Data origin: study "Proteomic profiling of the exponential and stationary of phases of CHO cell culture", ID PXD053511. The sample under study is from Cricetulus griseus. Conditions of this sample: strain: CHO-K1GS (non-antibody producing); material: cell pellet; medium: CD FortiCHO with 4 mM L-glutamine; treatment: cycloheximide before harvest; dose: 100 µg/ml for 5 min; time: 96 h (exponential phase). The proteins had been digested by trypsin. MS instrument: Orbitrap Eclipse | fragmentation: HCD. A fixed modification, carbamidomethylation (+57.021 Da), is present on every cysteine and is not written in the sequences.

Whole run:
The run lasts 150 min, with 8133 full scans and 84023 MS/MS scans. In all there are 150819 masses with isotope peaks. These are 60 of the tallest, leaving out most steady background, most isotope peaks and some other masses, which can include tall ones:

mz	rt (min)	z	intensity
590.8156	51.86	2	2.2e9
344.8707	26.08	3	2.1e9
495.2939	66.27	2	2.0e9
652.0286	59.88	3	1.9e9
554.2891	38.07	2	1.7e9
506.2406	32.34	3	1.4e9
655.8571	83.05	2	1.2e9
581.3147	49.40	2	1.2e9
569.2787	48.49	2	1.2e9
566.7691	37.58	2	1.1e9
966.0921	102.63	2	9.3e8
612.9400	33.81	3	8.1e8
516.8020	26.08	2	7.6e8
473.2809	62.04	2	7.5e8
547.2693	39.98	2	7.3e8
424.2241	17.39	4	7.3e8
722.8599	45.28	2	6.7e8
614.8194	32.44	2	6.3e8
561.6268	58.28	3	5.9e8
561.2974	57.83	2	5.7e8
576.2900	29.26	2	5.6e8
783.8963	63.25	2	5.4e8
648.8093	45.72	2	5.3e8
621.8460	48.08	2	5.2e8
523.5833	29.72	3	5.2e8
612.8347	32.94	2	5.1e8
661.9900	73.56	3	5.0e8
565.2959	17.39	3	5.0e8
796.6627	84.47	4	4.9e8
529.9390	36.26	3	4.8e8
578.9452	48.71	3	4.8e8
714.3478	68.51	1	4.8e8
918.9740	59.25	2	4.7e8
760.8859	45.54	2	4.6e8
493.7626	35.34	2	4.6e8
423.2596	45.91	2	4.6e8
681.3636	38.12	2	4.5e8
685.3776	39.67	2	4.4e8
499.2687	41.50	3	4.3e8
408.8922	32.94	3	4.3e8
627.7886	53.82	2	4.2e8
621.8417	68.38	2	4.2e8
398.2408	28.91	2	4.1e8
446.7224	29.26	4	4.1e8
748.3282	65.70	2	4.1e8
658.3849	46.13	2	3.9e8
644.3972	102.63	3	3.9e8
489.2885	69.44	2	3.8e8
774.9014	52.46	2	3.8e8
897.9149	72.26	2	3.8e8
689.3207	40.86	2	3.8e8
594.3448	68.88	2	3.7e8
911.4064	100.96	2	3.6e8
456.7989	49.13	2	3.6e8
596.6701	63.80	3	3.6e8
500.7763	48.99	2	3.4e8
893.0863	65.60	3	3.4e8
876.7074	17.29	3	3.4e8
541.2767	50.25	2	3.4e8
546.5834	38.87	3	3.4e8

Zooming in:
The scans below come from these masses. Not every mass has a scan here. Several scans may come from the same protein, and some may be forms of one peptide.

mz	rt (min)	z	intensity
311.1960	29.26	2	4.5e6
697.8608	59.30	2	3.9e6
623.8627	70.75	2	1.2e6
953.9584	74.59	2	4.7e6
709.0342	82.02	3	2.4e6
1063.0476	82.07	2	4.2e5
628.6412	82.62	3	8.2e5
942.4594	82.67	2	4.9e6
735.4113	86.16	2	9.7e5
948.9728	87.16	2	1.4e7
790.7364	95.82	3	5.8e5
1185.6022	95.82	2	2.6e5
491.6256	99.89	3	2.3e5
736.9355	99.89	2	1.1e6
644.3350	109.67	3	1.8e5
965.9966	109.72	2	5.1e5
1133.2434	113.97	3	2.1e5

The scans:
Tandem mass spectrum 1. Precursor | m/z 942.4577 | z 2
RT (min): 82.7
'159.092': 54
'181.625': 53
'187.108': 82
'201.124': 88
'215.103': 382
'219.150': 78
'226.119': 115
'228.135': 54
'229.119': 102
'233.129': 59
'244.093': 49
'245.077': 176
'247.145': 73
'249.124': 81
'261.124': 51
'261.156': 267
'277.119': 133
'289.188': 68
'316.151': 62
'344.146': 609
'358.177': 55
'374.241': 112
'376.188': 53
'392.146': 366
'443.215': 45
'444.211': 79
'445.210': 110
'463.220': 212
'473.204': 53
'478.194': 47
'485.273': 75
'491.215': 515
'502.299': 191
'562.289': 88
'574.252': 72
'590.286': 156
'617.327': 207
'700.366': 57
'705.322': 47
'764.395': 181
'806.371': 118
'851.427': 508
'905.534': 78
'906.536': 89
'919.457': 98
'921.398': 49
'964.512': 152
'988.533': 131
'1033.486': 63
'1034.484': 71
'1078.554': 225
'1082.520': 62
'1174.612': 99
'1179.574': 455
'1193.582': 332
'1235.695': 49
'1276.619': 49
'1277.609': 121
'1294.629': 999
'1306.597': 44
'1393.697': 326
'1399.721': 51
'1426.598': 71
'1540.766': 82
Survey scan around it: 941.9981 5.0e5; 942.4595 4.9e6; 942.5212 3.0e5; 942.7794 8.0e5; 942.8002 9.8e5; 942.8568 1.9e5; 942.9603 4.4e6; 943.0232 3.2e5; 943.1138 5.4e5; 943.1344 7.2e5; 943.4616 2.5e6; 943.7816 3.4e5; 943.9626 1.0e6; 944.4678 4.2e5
Fragment matches: 261.156 [y2 +NK], 374.241 [y3 +I], 502.299 [y4 +Q], 617.327 [y5 +D], 764.395 [y6 +F], 851.427 [y7 +S], 964.512 [y8 +L], 1078.554 [y9 +N], 1193.582 [y10 +D], 1294.629 [y11 +T], 1393.697 [y12 +V], 1540.766 [y13 +F], 215.103 [b2 +VD], 344.146 [b3 +E], 491.215 [b4 +F], 590.286 [b5 +V], 1033.486 [b9], 485.273 [y4-NH3], 1276.619 [y11-H2O], 1277.609 [y11-NH3], 473.204 [b4-H2O], 187.108 [a2], 316.151 [a3], 463.220 [a4], 562.289 [a5], 201.124 [int. VT], 219.150 [int. FV-CO], 228.135 [int. NL], 244.093 [int. DQ], 245.077 [int. DE], 247.145 [int. FV], 249.124 [int. EF-CO], 277.119 [int. EF], 358.177 [int. EFV-H2O], 376.188 [int. EFV], 392.146 [int. DEF], 444.211 [int. TDNL], 478.194 [int. SFDQ], 1034.484 [b9 isotope]
Peptide candidates:
  VDEFVTDNLSFDQINK 99%
Likely interfering peptide: VEMFFKDDANNDPQWSEEQLIAAK, charge 3, m/z 942.44; its peaks: 229.119 [b2], 289.188 [y3], 988.533 [y9], 1174.612 [y10], 1399.721 [y12], 1426.598 [b12]

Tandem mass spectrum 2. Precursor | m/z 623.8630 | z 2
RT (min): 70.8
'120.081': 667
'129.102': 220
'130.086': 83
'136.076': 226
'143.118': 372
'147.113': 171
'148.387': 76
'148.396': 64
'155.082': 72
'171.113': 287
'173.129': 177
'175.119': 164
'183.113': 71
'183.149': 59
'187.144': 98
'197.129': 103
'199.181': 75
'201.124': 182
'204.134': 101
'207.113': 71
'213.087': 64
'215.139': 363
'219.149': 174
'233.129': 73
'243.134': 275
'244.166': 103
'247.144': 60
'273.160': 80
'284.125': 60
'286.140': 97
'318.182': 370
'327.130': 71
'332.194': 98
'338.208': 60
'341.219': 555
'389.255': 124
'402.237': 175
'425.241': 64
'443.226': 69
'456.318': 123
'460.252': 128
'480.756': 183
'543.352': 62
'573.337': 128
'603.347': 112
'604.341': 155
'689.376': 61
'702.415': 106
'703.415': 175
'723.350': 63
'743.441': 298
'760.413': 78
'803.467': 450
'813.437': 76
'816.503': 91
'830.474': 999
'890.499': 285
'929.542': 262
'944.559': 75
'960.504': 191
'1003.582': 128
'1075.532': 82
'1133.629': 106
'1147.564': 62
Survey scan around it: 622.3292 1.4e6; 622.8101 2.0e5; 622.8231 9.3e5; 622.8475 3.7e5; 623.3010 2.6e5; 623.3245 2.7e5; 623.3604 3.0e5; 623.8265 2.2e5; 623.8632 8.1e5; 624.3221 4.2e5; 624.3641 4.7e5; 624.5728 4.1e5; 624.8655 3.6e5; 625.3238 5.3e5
Fragment matches: 147.113 [y1 +K], 204.134 [y2 +G], 332.194 [y3 +Q], 460.252 [y4 +Q], 573.337 [y5 +I], 743.441 [y7 +GL], 830.474 [y8 +S], 929.542 [y9 +V], 1133.629 [y11 +GF], 171.113 [b2 +LG], 318.182 [b3 +F], 129.102 [y1-H2O], 130.086 [y1-NH3], 443.226 [y4-NH3], 143.118 [a2], 120.081 [immonium F]
Peptide candidates:
  LGFVSGLIQQGK 99%

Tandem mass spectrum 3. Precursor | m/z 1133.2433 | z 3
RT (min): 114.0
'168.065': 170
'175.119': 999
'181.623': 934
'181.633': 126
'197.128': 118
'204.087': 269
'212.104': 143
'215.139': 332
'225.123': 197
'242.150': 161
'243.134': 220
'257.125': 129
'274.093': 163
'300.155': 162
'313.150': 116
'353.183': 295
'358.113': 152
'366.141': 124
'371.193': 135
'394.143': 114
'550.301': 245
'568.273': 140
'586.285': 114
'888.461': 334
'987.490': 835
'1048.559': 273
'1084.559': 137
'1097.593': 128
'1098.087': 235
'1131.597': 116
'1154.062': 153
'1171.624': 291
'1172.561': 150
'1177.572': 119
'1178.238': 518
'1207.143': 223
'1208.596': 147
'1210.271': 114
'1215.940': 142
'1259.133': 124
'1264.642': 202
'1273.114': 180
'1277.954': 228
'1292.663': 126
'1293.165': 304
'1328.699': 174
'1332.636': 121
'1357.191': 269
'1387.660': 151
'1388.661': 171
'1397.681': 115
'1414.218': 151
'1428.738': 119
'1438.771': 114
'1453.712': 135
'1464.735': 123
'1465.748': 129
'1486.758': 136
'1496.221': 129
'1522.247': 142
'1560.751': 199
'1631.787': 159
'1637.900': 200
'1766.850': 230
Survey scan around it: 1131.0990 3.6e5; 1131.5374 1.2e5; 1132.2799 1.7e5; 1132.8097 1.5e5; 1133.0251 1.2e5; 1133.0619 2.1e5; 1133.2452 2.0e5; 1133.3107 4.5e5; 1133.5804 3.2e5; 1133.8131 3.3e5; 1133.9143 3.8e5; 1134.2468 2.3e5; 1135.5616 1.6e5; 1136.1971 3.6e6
Fragment matches: 175.119 [y1 +R], 888.461 [y7], 1097.593 [y19++], 1292.663 [y23++], 243.134 [b2 +EI], 225.123 [b2-H2O], 215.139 [a2], 1098.087 [y19++ isotope], 1293.165 [y23++ isotope]
Peptide candidates:
  EIIDTNGAGDAFVGGFLSQLVYNKPLTECIR 60%
  other 40%

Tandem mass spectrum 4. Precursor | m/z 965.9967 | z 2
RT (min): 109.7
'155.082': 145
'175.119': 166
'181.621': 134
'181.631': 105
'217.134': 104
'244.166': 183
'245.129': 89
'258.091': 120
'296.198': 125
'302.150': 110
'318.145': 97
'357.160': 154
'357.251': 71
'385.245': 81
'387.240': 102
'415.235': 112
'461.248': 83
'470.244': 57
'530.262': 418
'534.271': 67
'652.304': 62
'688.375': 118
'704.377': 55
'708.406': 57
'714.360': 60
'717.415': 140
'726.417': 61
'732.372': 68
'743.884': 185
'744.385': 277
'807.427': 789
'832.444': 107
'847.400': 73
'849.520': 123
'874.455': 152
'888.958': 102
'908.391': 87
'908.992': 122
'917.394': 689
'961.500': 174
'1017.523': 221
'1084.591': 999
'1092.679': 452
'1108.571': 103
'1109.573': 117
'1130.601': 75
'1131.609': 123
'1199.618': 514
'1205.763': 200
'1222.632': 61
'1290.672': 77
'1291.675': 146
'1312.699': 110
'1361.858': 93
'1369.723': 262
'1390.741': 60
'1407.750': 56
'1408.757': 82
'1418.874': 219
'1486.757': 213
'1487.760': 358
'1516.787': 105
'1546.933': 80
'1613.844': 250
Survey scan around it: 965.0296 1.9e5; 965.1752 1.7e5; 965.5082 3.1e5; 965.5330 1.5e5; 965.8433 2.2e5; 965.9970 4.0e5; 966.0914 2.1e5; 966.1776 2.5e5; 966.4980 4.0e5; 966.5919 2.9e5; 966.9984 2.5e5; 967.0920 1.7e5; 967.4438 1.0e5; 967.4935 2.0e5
Fragment matches: 175.119 [y1 +R], 461.248 [y4 +ATN], 688.375 [y6 +NL], 874.455 [y7 +W], 1084.591 [y9 +PI], 1199.618 [y10 +D], 1312.699 [y11 +I], 1369.723 [y12 +G], 1516.787 [y13 +F], 1613.844 [y14 +P], 807.427 [y14++], 888.958 [y15++ +Y], 155.082 [b2 +GP], 318.145 [b3 +Y], 732.372 [b7], 847.400 [b8 +D], 714.360 [b7-H2O], 704.377 [a7], 302.150 [int. PFG], 415.235 [int. PFGI], 530.262 [int. PFGID]
Peptide candidates:
  GPYPFGIDPIWNLATNR 99%
Likely interfering peptide: VTIAQGGVLPNIQAVLLPK, charge 2, m/z 966.09; its peaks: 244.166 [y2], 357.251 [y3], 385.245 [b4], 726.417 [b8], 1092.679 [y10], 1205.763 [y11], 1361.858 [y13], 1418.874 [y14], 1546.933 [y15]

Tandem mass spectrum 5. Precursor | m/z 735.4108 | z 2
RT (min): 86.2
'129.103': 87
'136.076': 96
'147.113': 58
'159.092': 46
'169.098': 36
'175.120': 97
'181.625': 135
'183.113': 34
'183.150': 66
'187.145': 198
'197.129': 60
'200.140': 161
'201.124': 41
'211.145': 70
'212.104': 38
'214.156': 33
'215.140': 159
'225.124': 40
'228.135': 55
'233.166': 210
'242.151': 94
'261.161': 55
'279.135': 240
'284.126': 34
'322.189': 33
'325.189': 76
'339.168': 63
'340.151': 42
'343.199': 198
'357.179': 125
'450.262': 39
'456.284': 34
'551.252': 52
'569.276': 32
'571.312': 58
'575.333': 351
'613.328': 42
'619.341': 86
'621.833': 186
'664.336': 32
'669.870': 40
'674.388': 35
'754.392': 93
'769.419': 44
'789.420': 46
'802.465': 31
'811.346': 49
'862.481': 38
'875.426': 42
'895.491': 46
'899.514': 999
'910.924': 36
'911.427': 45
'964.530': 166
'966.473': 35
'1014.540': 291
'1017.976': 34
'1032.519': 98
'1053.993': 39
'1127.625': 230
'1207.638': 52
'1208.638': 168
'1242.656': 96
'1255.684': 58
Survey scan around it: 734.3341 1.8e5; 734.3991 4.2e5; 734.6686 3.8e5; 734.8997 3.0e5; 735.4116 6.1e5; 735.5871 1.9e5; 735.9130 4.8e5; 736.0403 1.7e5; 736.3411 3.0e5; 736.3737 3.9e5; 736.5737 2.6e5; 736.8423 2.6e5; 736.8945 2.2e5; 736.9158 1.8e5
Fragment matches: 175.120 [y1 +R], 322.189 [y2 +F], 575.333 [y5 +PGV], 802.465 [y7 +NI], 899.514 [y8 +P], 450.262 [y8++], 1014.540 [y9 +D], 1127.625 [y10 +L], 1255.684 [y11 +Q], 215.140 [b2 +TL], 343.199 [b3 +Q], 456.284 [b4 +L], 571.312 [b5 +D], 895.491 [b8 +PNI], 619.341 [y11-H2O++], 197.129 [b2-H2O], 325.189 [b3-H2O], 187.145 [a2], 183.150 [int. IP-CO], 200.140 [int. NI-CO], 211.145 [int. IP], 212.104 [int. PN], 214.156 [int. LQ-CO], 228.135 [int. NI], 242.151 [int. LQ], 357.179 [int. QLD]
Peptide candidates:
  TLQLDPNIPGVFR 99%

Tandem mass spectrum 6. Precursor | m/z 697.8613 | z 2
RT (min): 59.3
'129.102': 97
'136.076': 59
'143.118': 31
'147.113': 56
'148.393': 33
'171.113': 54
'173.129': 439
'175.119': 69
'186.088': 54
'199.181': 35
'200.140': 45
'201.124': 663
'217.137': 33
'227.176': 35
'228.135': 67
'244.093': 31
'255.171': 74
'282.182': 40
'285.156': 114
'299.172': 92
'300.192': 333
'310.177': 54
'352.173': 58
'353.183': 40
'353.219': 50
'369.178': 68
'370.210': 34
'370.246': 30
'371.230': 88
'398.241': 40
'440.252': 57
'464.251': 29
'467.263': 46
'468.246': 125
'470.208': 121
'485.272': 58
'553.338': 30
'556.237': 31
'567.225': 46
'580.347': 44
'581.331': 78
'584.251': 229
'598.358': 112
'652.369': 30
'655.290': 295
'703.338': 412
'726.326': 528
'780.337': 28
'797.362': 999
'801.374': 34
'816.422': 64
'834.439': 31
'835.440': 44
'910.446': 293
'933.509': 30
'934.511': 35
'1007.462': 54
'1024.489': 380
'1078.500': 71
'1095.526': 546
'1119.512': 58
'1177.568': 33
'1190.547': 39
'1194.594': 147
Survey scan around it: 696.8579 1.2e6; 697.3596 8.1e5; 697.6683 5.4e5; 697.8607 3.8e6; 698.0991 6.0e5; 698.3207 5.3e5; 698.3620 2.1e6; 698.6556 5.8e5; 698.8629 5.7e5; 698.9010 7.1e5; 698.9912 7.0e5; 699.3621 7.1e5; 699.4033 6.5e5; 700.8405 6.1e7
Fragment matches: 147.113 [y1 +K], 310.177 [y2 +Y], 470.208 [y3 +C], 584.251 [y4 +N], 655.290 [y5 +A], 726.326 [y6 +A], 797.362 [y7 +A], 910.446 [y8 +L], 1024.489 [y9 +N], 1095.526 [y10 +A], 1194.594 [y11 +V], 201.124 [b2 +SL], 300.192 [b3 +V], 371.230 [b4 +A], 485.272 [b5 +N], 598.358 [b6 +L], 129.102 [y1-H2O], 567.225 [y4-NH3], 780.337 [y7-NH3], 1007.462 [y9-NH3], 1078.500 [y10-NH3], 1177.568 [y11-NH3], 282.182 [b3-H2O], 353.219 [b4-H2O], 467.263 [b5-H2O], 468.246 [b5-NH3], 580.347 [b6-H2O], 581.331 [b6-NH3], 652.369 [b7-NH3], 173.129 [a2], 143.118 [int. VA-CO], 171.113 [int. VA], 186.088 [int. AN], 200.140 [int. NL-CO], 228.135 [int. NL], 285.156 [int. VAN], 299.172 [int. ANL], 370.210 [int. ANLA], 398.241 [int. LVAN], 136.076 [immonium Y]
Peptide candidates:
  SLVANLAAANCYK 99%

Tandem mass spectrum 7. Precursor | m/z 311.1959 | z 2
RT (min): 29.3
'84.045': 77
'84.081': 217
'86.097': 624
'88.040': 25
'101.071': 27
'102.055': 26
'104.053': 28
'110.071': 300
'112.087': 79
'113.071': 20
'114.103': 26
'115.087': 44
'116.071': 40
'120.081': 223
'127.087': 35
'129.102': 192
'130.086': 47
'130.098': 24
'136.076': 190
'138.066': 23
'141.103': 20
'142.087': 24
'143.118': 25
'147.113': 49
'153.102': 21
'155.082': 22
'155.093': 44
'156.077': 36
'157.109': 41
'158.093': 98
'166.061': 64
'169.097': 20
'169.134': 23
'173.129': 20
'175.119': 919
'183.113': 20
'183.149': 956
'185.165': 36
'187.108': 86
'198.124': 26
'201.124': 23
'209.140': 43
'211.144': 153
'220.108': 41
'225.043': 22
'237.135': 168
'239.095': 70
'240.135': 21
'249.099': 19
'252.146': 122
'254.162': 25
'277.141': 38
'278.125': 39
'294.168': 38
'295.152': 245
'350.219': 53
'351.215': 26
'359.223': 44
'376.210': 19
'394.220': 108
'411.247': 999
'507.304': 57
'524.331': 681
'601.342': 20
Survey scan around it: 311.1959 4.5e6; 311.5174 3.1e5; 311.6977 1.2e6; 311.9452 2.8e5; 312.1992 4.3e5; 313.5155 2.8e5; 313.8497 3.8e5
Fragment matches: -
Peptide candidates: no confident match

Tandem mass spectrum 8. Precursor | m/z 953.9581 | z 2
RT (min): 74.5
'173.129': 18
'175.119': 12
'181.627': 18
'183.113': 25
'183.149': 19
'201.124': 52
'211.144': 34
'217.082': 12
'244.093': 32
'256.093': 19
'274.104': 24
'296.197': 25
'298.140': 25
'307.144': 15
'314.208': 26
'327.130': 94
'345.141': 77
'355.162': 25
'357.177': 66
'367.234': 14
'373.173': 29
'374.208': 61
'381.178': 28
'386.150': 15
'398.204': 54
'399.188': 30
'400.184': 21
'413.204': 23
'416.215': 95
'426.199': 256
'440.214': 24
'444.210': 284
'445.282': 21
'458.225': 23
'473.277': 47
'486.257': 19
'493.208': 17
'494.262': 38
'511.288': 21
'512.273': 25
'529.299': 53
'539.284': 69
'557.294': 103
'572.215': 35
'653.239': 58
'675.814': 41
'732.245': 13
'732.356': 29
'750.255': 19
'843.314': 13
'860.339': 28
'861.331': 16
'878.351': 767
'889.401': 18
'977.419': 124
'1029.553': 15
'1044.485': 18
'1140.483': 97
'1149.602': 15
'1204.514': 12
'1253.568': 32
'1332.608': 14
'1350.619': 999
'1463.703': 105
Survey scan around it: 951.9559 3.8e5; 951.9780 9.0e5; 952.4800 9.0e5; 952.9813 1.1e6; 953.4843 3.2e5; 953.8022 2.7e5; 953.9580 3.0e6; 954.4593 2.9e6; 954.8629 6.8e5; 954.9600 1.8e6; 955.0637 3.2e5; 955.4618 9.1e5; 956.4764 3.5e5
Fragment matches: 307.144 [y2 +CK], 493.208 [y4 +GE], 653.239 [y5 +C], 878.351 [y7 +PQ], 977.419 [y8 +V], 1140.483 [y9 +Y], 1253.568 [y10 +L], 1350.619 [y11 +P], 675.814 [y11++], 1463.703 [y12 +I], 732.356 [y12++], 244.093 [b3 +AGD], 345.141 [b4 +T], 444.210 [b5 +V], 557.294 [b6 +I], 1029.553 [b10], 860.339 [y7-H2O], 861.331 [y7-NH3], 1332.608 [y11-H2O], 327.130 [b4-H2O], 426.199 [b5-H2O], 539.284 [b6-H2O], 416.215 [a5], 529.299 [a6], 173.129 [int. TV-CO], 183.113 [int. TV-H2O], 183.149 [int. IP-CO], 201.124 [int. TV], 211.144 [int. IP], 217.082 [int. DT], 256.093 [int. GDT-H2O], 274.104 [int. GDT], 296.197 [int. TVI-H2O], 314.208 [int. TVI], 373.173 [int. GDTV], 374.208 [int. PLY], 386.150 [int. PQC], 473.277 [int. PLYV], 572.215 [int. PQCGE], 732.245 [int. PQCGEC]
Peptide candidates:
  AGDTVIPLYVPQCGECK 99%

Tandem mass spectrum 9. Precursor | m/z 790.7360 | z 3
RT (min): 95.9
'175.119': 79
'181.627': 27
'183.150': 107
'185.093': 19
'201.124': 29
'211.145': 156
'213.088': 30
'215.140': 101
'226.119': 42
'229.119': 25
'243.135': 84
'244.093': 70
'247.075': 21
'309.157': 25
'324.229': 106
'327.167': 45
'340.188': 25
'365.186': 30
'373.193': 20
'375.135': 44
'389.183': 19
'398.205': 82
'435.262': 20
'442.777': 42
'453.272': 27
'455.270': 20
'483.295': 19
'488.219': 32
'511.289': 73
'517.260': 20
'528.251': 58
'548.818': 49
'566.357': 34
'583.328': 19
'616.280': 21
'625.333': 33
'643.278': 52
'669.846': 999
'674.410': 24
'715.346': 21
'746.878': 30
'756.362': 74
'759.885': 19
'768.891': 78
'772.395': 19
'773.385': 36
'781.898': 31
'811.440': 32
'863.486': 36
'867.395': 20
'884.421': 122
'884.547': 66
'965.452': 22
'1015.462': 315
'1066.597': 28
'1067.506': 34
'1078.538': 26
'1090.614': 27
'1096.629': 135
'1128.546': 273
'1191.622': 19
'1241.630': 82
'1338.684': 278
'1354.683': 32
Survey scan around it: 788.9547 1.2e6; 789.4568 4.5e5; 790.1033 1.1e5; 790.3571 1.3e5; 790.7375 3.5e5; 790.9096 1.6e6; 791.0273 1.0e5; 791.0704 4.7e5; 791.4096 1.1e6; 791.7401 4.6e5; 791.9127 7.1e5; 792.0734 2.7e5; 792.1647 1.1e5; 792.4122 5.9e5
Fragment matches: 674.410 [y6], 884.547 [y8 +PL], 442.777 [y8++], 1096.629 [y10 +PD], 548.818 [y10++], 244.093 [b2 +DQ], 375.135 [b3 +M], 488.219 [b4 +L], 616.280 [b5 +Q], 715.346 [b6 +V]
Peptide candidates:
  DQMLQVQNSTEPDPLLATLEK 90%

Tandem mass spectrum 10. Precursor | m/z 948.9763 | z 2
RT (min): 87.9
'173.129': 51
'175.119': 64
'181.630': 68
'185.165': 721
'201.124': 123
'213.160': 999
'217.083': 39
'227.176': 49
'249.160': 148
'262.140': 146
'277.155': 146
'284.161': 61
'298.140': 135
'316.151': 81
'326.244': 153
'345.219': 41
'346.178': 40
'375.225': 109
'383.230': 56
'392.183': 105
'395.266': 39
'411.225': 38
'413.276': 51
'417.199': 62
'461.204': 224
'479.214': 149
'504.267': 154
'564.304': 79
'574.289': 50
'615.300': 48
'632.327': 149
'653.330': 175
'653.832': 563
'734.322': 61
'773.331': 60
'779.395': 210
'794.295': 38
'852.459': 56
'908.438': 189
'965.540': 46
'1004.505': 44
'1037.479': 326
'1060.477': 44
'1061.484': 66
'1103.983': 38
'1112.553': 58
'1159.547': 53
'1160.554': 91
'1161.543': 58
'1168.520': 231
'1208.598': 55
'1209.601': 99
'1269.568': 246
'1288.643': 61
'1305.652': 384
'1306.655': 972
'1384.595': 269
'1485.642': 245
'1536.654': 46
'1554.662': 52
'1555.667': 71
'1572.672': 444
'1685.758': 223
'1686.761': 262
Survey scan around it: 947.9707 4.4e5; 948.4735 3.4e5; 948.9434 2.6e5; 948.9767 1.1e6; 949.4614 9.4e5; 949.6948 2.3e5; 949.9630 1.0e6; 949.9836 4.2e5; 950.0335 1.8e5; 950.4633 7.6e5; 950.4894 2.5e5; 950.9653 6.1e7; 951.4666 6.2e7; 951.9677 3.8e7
Fragment matches: 779.395 [y7], 1208.598 [y11], 1305.652 [y12 +P], 653.330 [y12++], 277.155 [b2 +YL], 392.183 [b3 +D], 479.214 [b4 +S], 461.204 [b4-H2O], 574.289 [b5-H2O], 249.160 [a2], 298.140 [int. LDS-H2O], 316.151 [int. LDS]
Peptide candidates:
  YLDSIPPGQFMDSSLVK 90%
Likely interfering peptide: VILSTDTMEEFQELDK, charge 2, m/z 949.46; its peaks: 213.160 [b2], 262.140 [y2], 326.244 [b3], 375.225 [y3], 413.276 [b4], 504.267 [y4], 632.327 [y5], 908.438 [y7], 1037.479 [y8], 1168.520 [y9], 1269.568 [y10], 1384.595 [y11], 1485.642 [y12], 1572.672 [y13], 1685.758 [y14]

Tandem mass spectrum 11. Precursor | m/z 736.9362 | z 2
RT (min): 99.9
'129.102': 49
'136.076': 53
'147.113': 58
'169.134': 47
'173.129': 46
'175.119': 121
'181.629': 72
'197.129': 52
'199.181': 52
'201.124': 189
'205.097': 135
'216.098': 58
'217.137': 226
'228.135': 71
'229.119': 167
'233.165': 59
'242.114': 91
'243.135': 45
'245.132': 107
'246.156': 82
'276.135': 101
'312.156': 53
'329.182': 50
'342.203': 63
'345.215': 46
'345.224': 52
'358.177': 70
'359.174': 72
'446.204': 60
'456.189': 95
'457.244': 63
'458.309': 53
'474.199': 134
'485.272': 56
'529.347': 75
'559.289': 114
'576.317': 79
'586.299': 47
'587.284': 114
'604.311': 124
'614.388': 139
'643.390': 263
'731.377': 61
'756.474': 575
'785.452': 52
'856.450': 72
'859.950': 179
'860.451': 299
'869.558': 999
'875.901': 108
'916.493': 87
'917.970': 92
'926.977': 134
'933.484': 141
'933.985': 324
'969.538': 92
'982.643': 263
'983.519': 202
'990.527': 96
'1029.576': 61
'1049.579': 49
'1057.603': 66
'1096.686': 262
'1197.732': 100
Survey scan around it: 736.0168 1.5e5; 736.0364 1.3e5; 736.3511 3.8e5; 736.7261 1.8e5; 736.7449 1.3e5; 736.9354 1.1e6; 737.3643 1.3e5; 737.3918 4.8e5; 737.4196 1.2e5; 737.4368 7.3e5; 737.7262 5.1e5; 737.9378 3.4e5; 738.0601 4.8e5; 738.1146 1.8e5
Fragment matches: 175.119 [y1 +R], 246.156 [y2 +A], 345.224 [y3 +V], 458.309 [y4 +L], 529.347 [y5 +A], 643.390 [y6 +N], 756.474 [y7 +L], 869.558 [y8 +I], 982.643 [y9 +I], 1096.686 [y10 +N], 1197.732 [y11 +T], 205.097 [b2 +FG], 276.135 [b3 +A], 604.311 [b6 +TNI], 359.174 [b4-H2O], 474.199 [b5-NH3], 586.299 [b6-H2O], 587.284 [b6-NH3], 576.317 [a6], 216.098 [int. TN], 228.135 [int. NI], 329.182 [int. TNI]
Peptide candidates:
  FGATNIILNALVAR 99%

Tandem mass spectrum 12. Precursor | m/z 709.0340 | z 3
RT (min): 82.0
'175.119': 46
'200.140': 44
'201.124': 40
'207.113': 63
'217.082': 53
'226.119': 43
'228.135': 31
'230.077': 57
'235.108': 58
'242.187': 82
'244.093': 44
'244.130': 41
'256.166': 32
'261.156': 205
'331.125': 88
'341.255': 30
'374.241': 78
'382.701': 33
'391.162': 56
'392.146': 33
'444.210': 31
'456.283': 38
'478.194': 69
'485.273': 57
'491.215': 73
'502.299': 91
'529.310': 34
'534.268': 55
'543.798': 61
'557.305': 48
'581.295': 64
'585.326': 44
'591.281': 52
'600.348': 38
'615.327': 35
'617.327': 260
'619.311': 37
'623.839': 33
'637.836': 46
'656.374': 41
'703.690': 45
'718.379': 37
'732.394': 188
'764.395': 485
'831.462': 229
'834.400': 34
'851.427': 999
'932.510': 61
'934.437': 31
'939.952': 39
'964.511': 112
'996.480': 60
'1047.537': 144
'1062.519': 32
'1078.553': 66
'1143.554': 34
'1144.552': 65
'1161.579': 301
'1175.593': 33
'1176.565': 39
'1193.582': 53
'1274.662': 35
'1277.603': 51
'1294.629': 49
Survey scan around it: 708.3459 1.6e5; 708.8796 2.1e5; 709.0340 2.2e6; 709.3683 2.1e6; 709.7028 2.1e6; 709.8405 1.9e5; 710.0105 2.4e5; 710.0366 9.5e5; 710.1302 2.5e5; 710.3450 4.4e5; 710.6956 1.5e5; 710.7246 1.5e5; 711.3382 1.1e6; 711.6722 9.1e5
Relative to scan 1, this peptide measures about 241.18 Da heavier. Recurring here: that scan's y4, y5, y6, y7, y8, y9, y10 and y11. Moved by the same mass: scan 1's b2 to 456.283 (b4 here), b3 to 585.326 (b5 here), b4 to 732.394 (b6 here), b5 to 831.462 (b7 here), b9 to 1274.662 (b11 here).
Fragment matches: 261.156 [y2 +NK], 374.241 [y3 +I], 502.299 [y4 +Q], 617.327 [y5 +D], 764.395 [y6 +F], 382.701 [y6++], 851.427 [y7 +S], 964.511 [y8 +L], 1078.553 [y9 +N], 1193.582 [y10 +D], 1294.629 [y11 +T], 242.187 [b2 +IK], 341.255 [b3 +V], 456.283 [b4 +D], 585.326 [b5 +E], 732.394 [b6 +F], 831.462 [b7 +V], 932.510 [b8 +T], 1047.537 [b9 +D], 1161.579 [b10 +N], 581.295 [b10++], 1274.662 [b11 +L], 637.836 [b11++], 244.130 [y2-NH3], 485.273 [y4-NH3], 834.400 [y7-NH3], 1176.565 [y10-NH3], 1277.603 [y11-NH3], 1144.552 [b10-NH3], 200.140 [int. NL-CO], 201.124 [int. VT], 207.113 [int. SF-CO], 217.082 [int. TD], 228.135 [int. NL], 230.077 [int. DN], 235.108 [int. SF], 244.093 [int. DQ], 331.125 [int. TDN], 391.162 [int. FDQ], 392.146 [int. DEF], 444.210 [int. TDNL], 478.194 [int. SFDQ], 491.215 [int. VDEF]
Peptide candidates:
  IKVDEFVTDNLSFDQINK 99%

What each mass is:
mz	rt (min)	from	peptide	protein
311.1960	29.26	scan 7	no label	-
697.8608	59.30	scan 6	SLVANLAAANCYK	ADK
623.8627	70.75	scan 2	LGFVSGLIQQGK	Atp6v0a2
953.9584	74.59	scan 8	AGDTVIPLYVPQCGECK	Adh5
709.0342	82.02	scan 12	IKVDEFVTDNLSFDQINK	Adh5
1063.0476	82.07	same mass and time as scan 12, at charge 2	IKVDEFVTDNLSFDQINK	Adh5
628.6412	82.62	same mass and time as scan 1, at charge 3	VDEFVTDNLSFDQINK	Adh5
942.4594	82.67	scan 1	VDEFVTDNLSFDQINK	Adh5
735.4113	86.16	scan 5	TLQLDPNIPGVFR	Atp6v0a2
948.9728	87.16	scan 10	YLDSIPPGQFMDSSLVK	Cdk1
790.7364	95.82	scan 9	DQMLQVQNSTEPDPLLATLEK	Ppp6r3
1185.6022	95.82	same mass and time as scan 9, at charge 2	DQMLQVQNSTEPDPLLATLEK	Ppp6r3
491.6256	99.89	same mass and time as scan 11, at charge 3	FGATNIILNALVAR	Lpgat1
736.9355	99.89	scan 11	FGATNIILNALVAR	Lpgat1
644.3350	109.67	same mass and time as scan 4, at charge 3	GPYPFGIDPIWNLATNR	Atp6v0a2
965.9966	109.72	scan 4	GPYPFGIDPIWNLATNR	Atp6v0a2
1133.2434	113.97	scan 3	EIIDTNGAGDAFVGGFLSQLVYNKPLTECIR (uncertain)	ADK, if the peptide is right

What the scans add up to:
- Scans 1, 8 and 12: 3 peptides of S-(hydroxymethyl)glutathione dehydrogenase (Adh5, A0A061ILB4). These scans cover residues 85-101 and 340-357 of its 374 residues.
- Scans 2, 4 and 5: 3 peptides of V-type proton ATPase subunit a (Atp6v0a2, A0A8C2M7R2). These scans cover residues 173-184 and 513-542 of its 855 residues.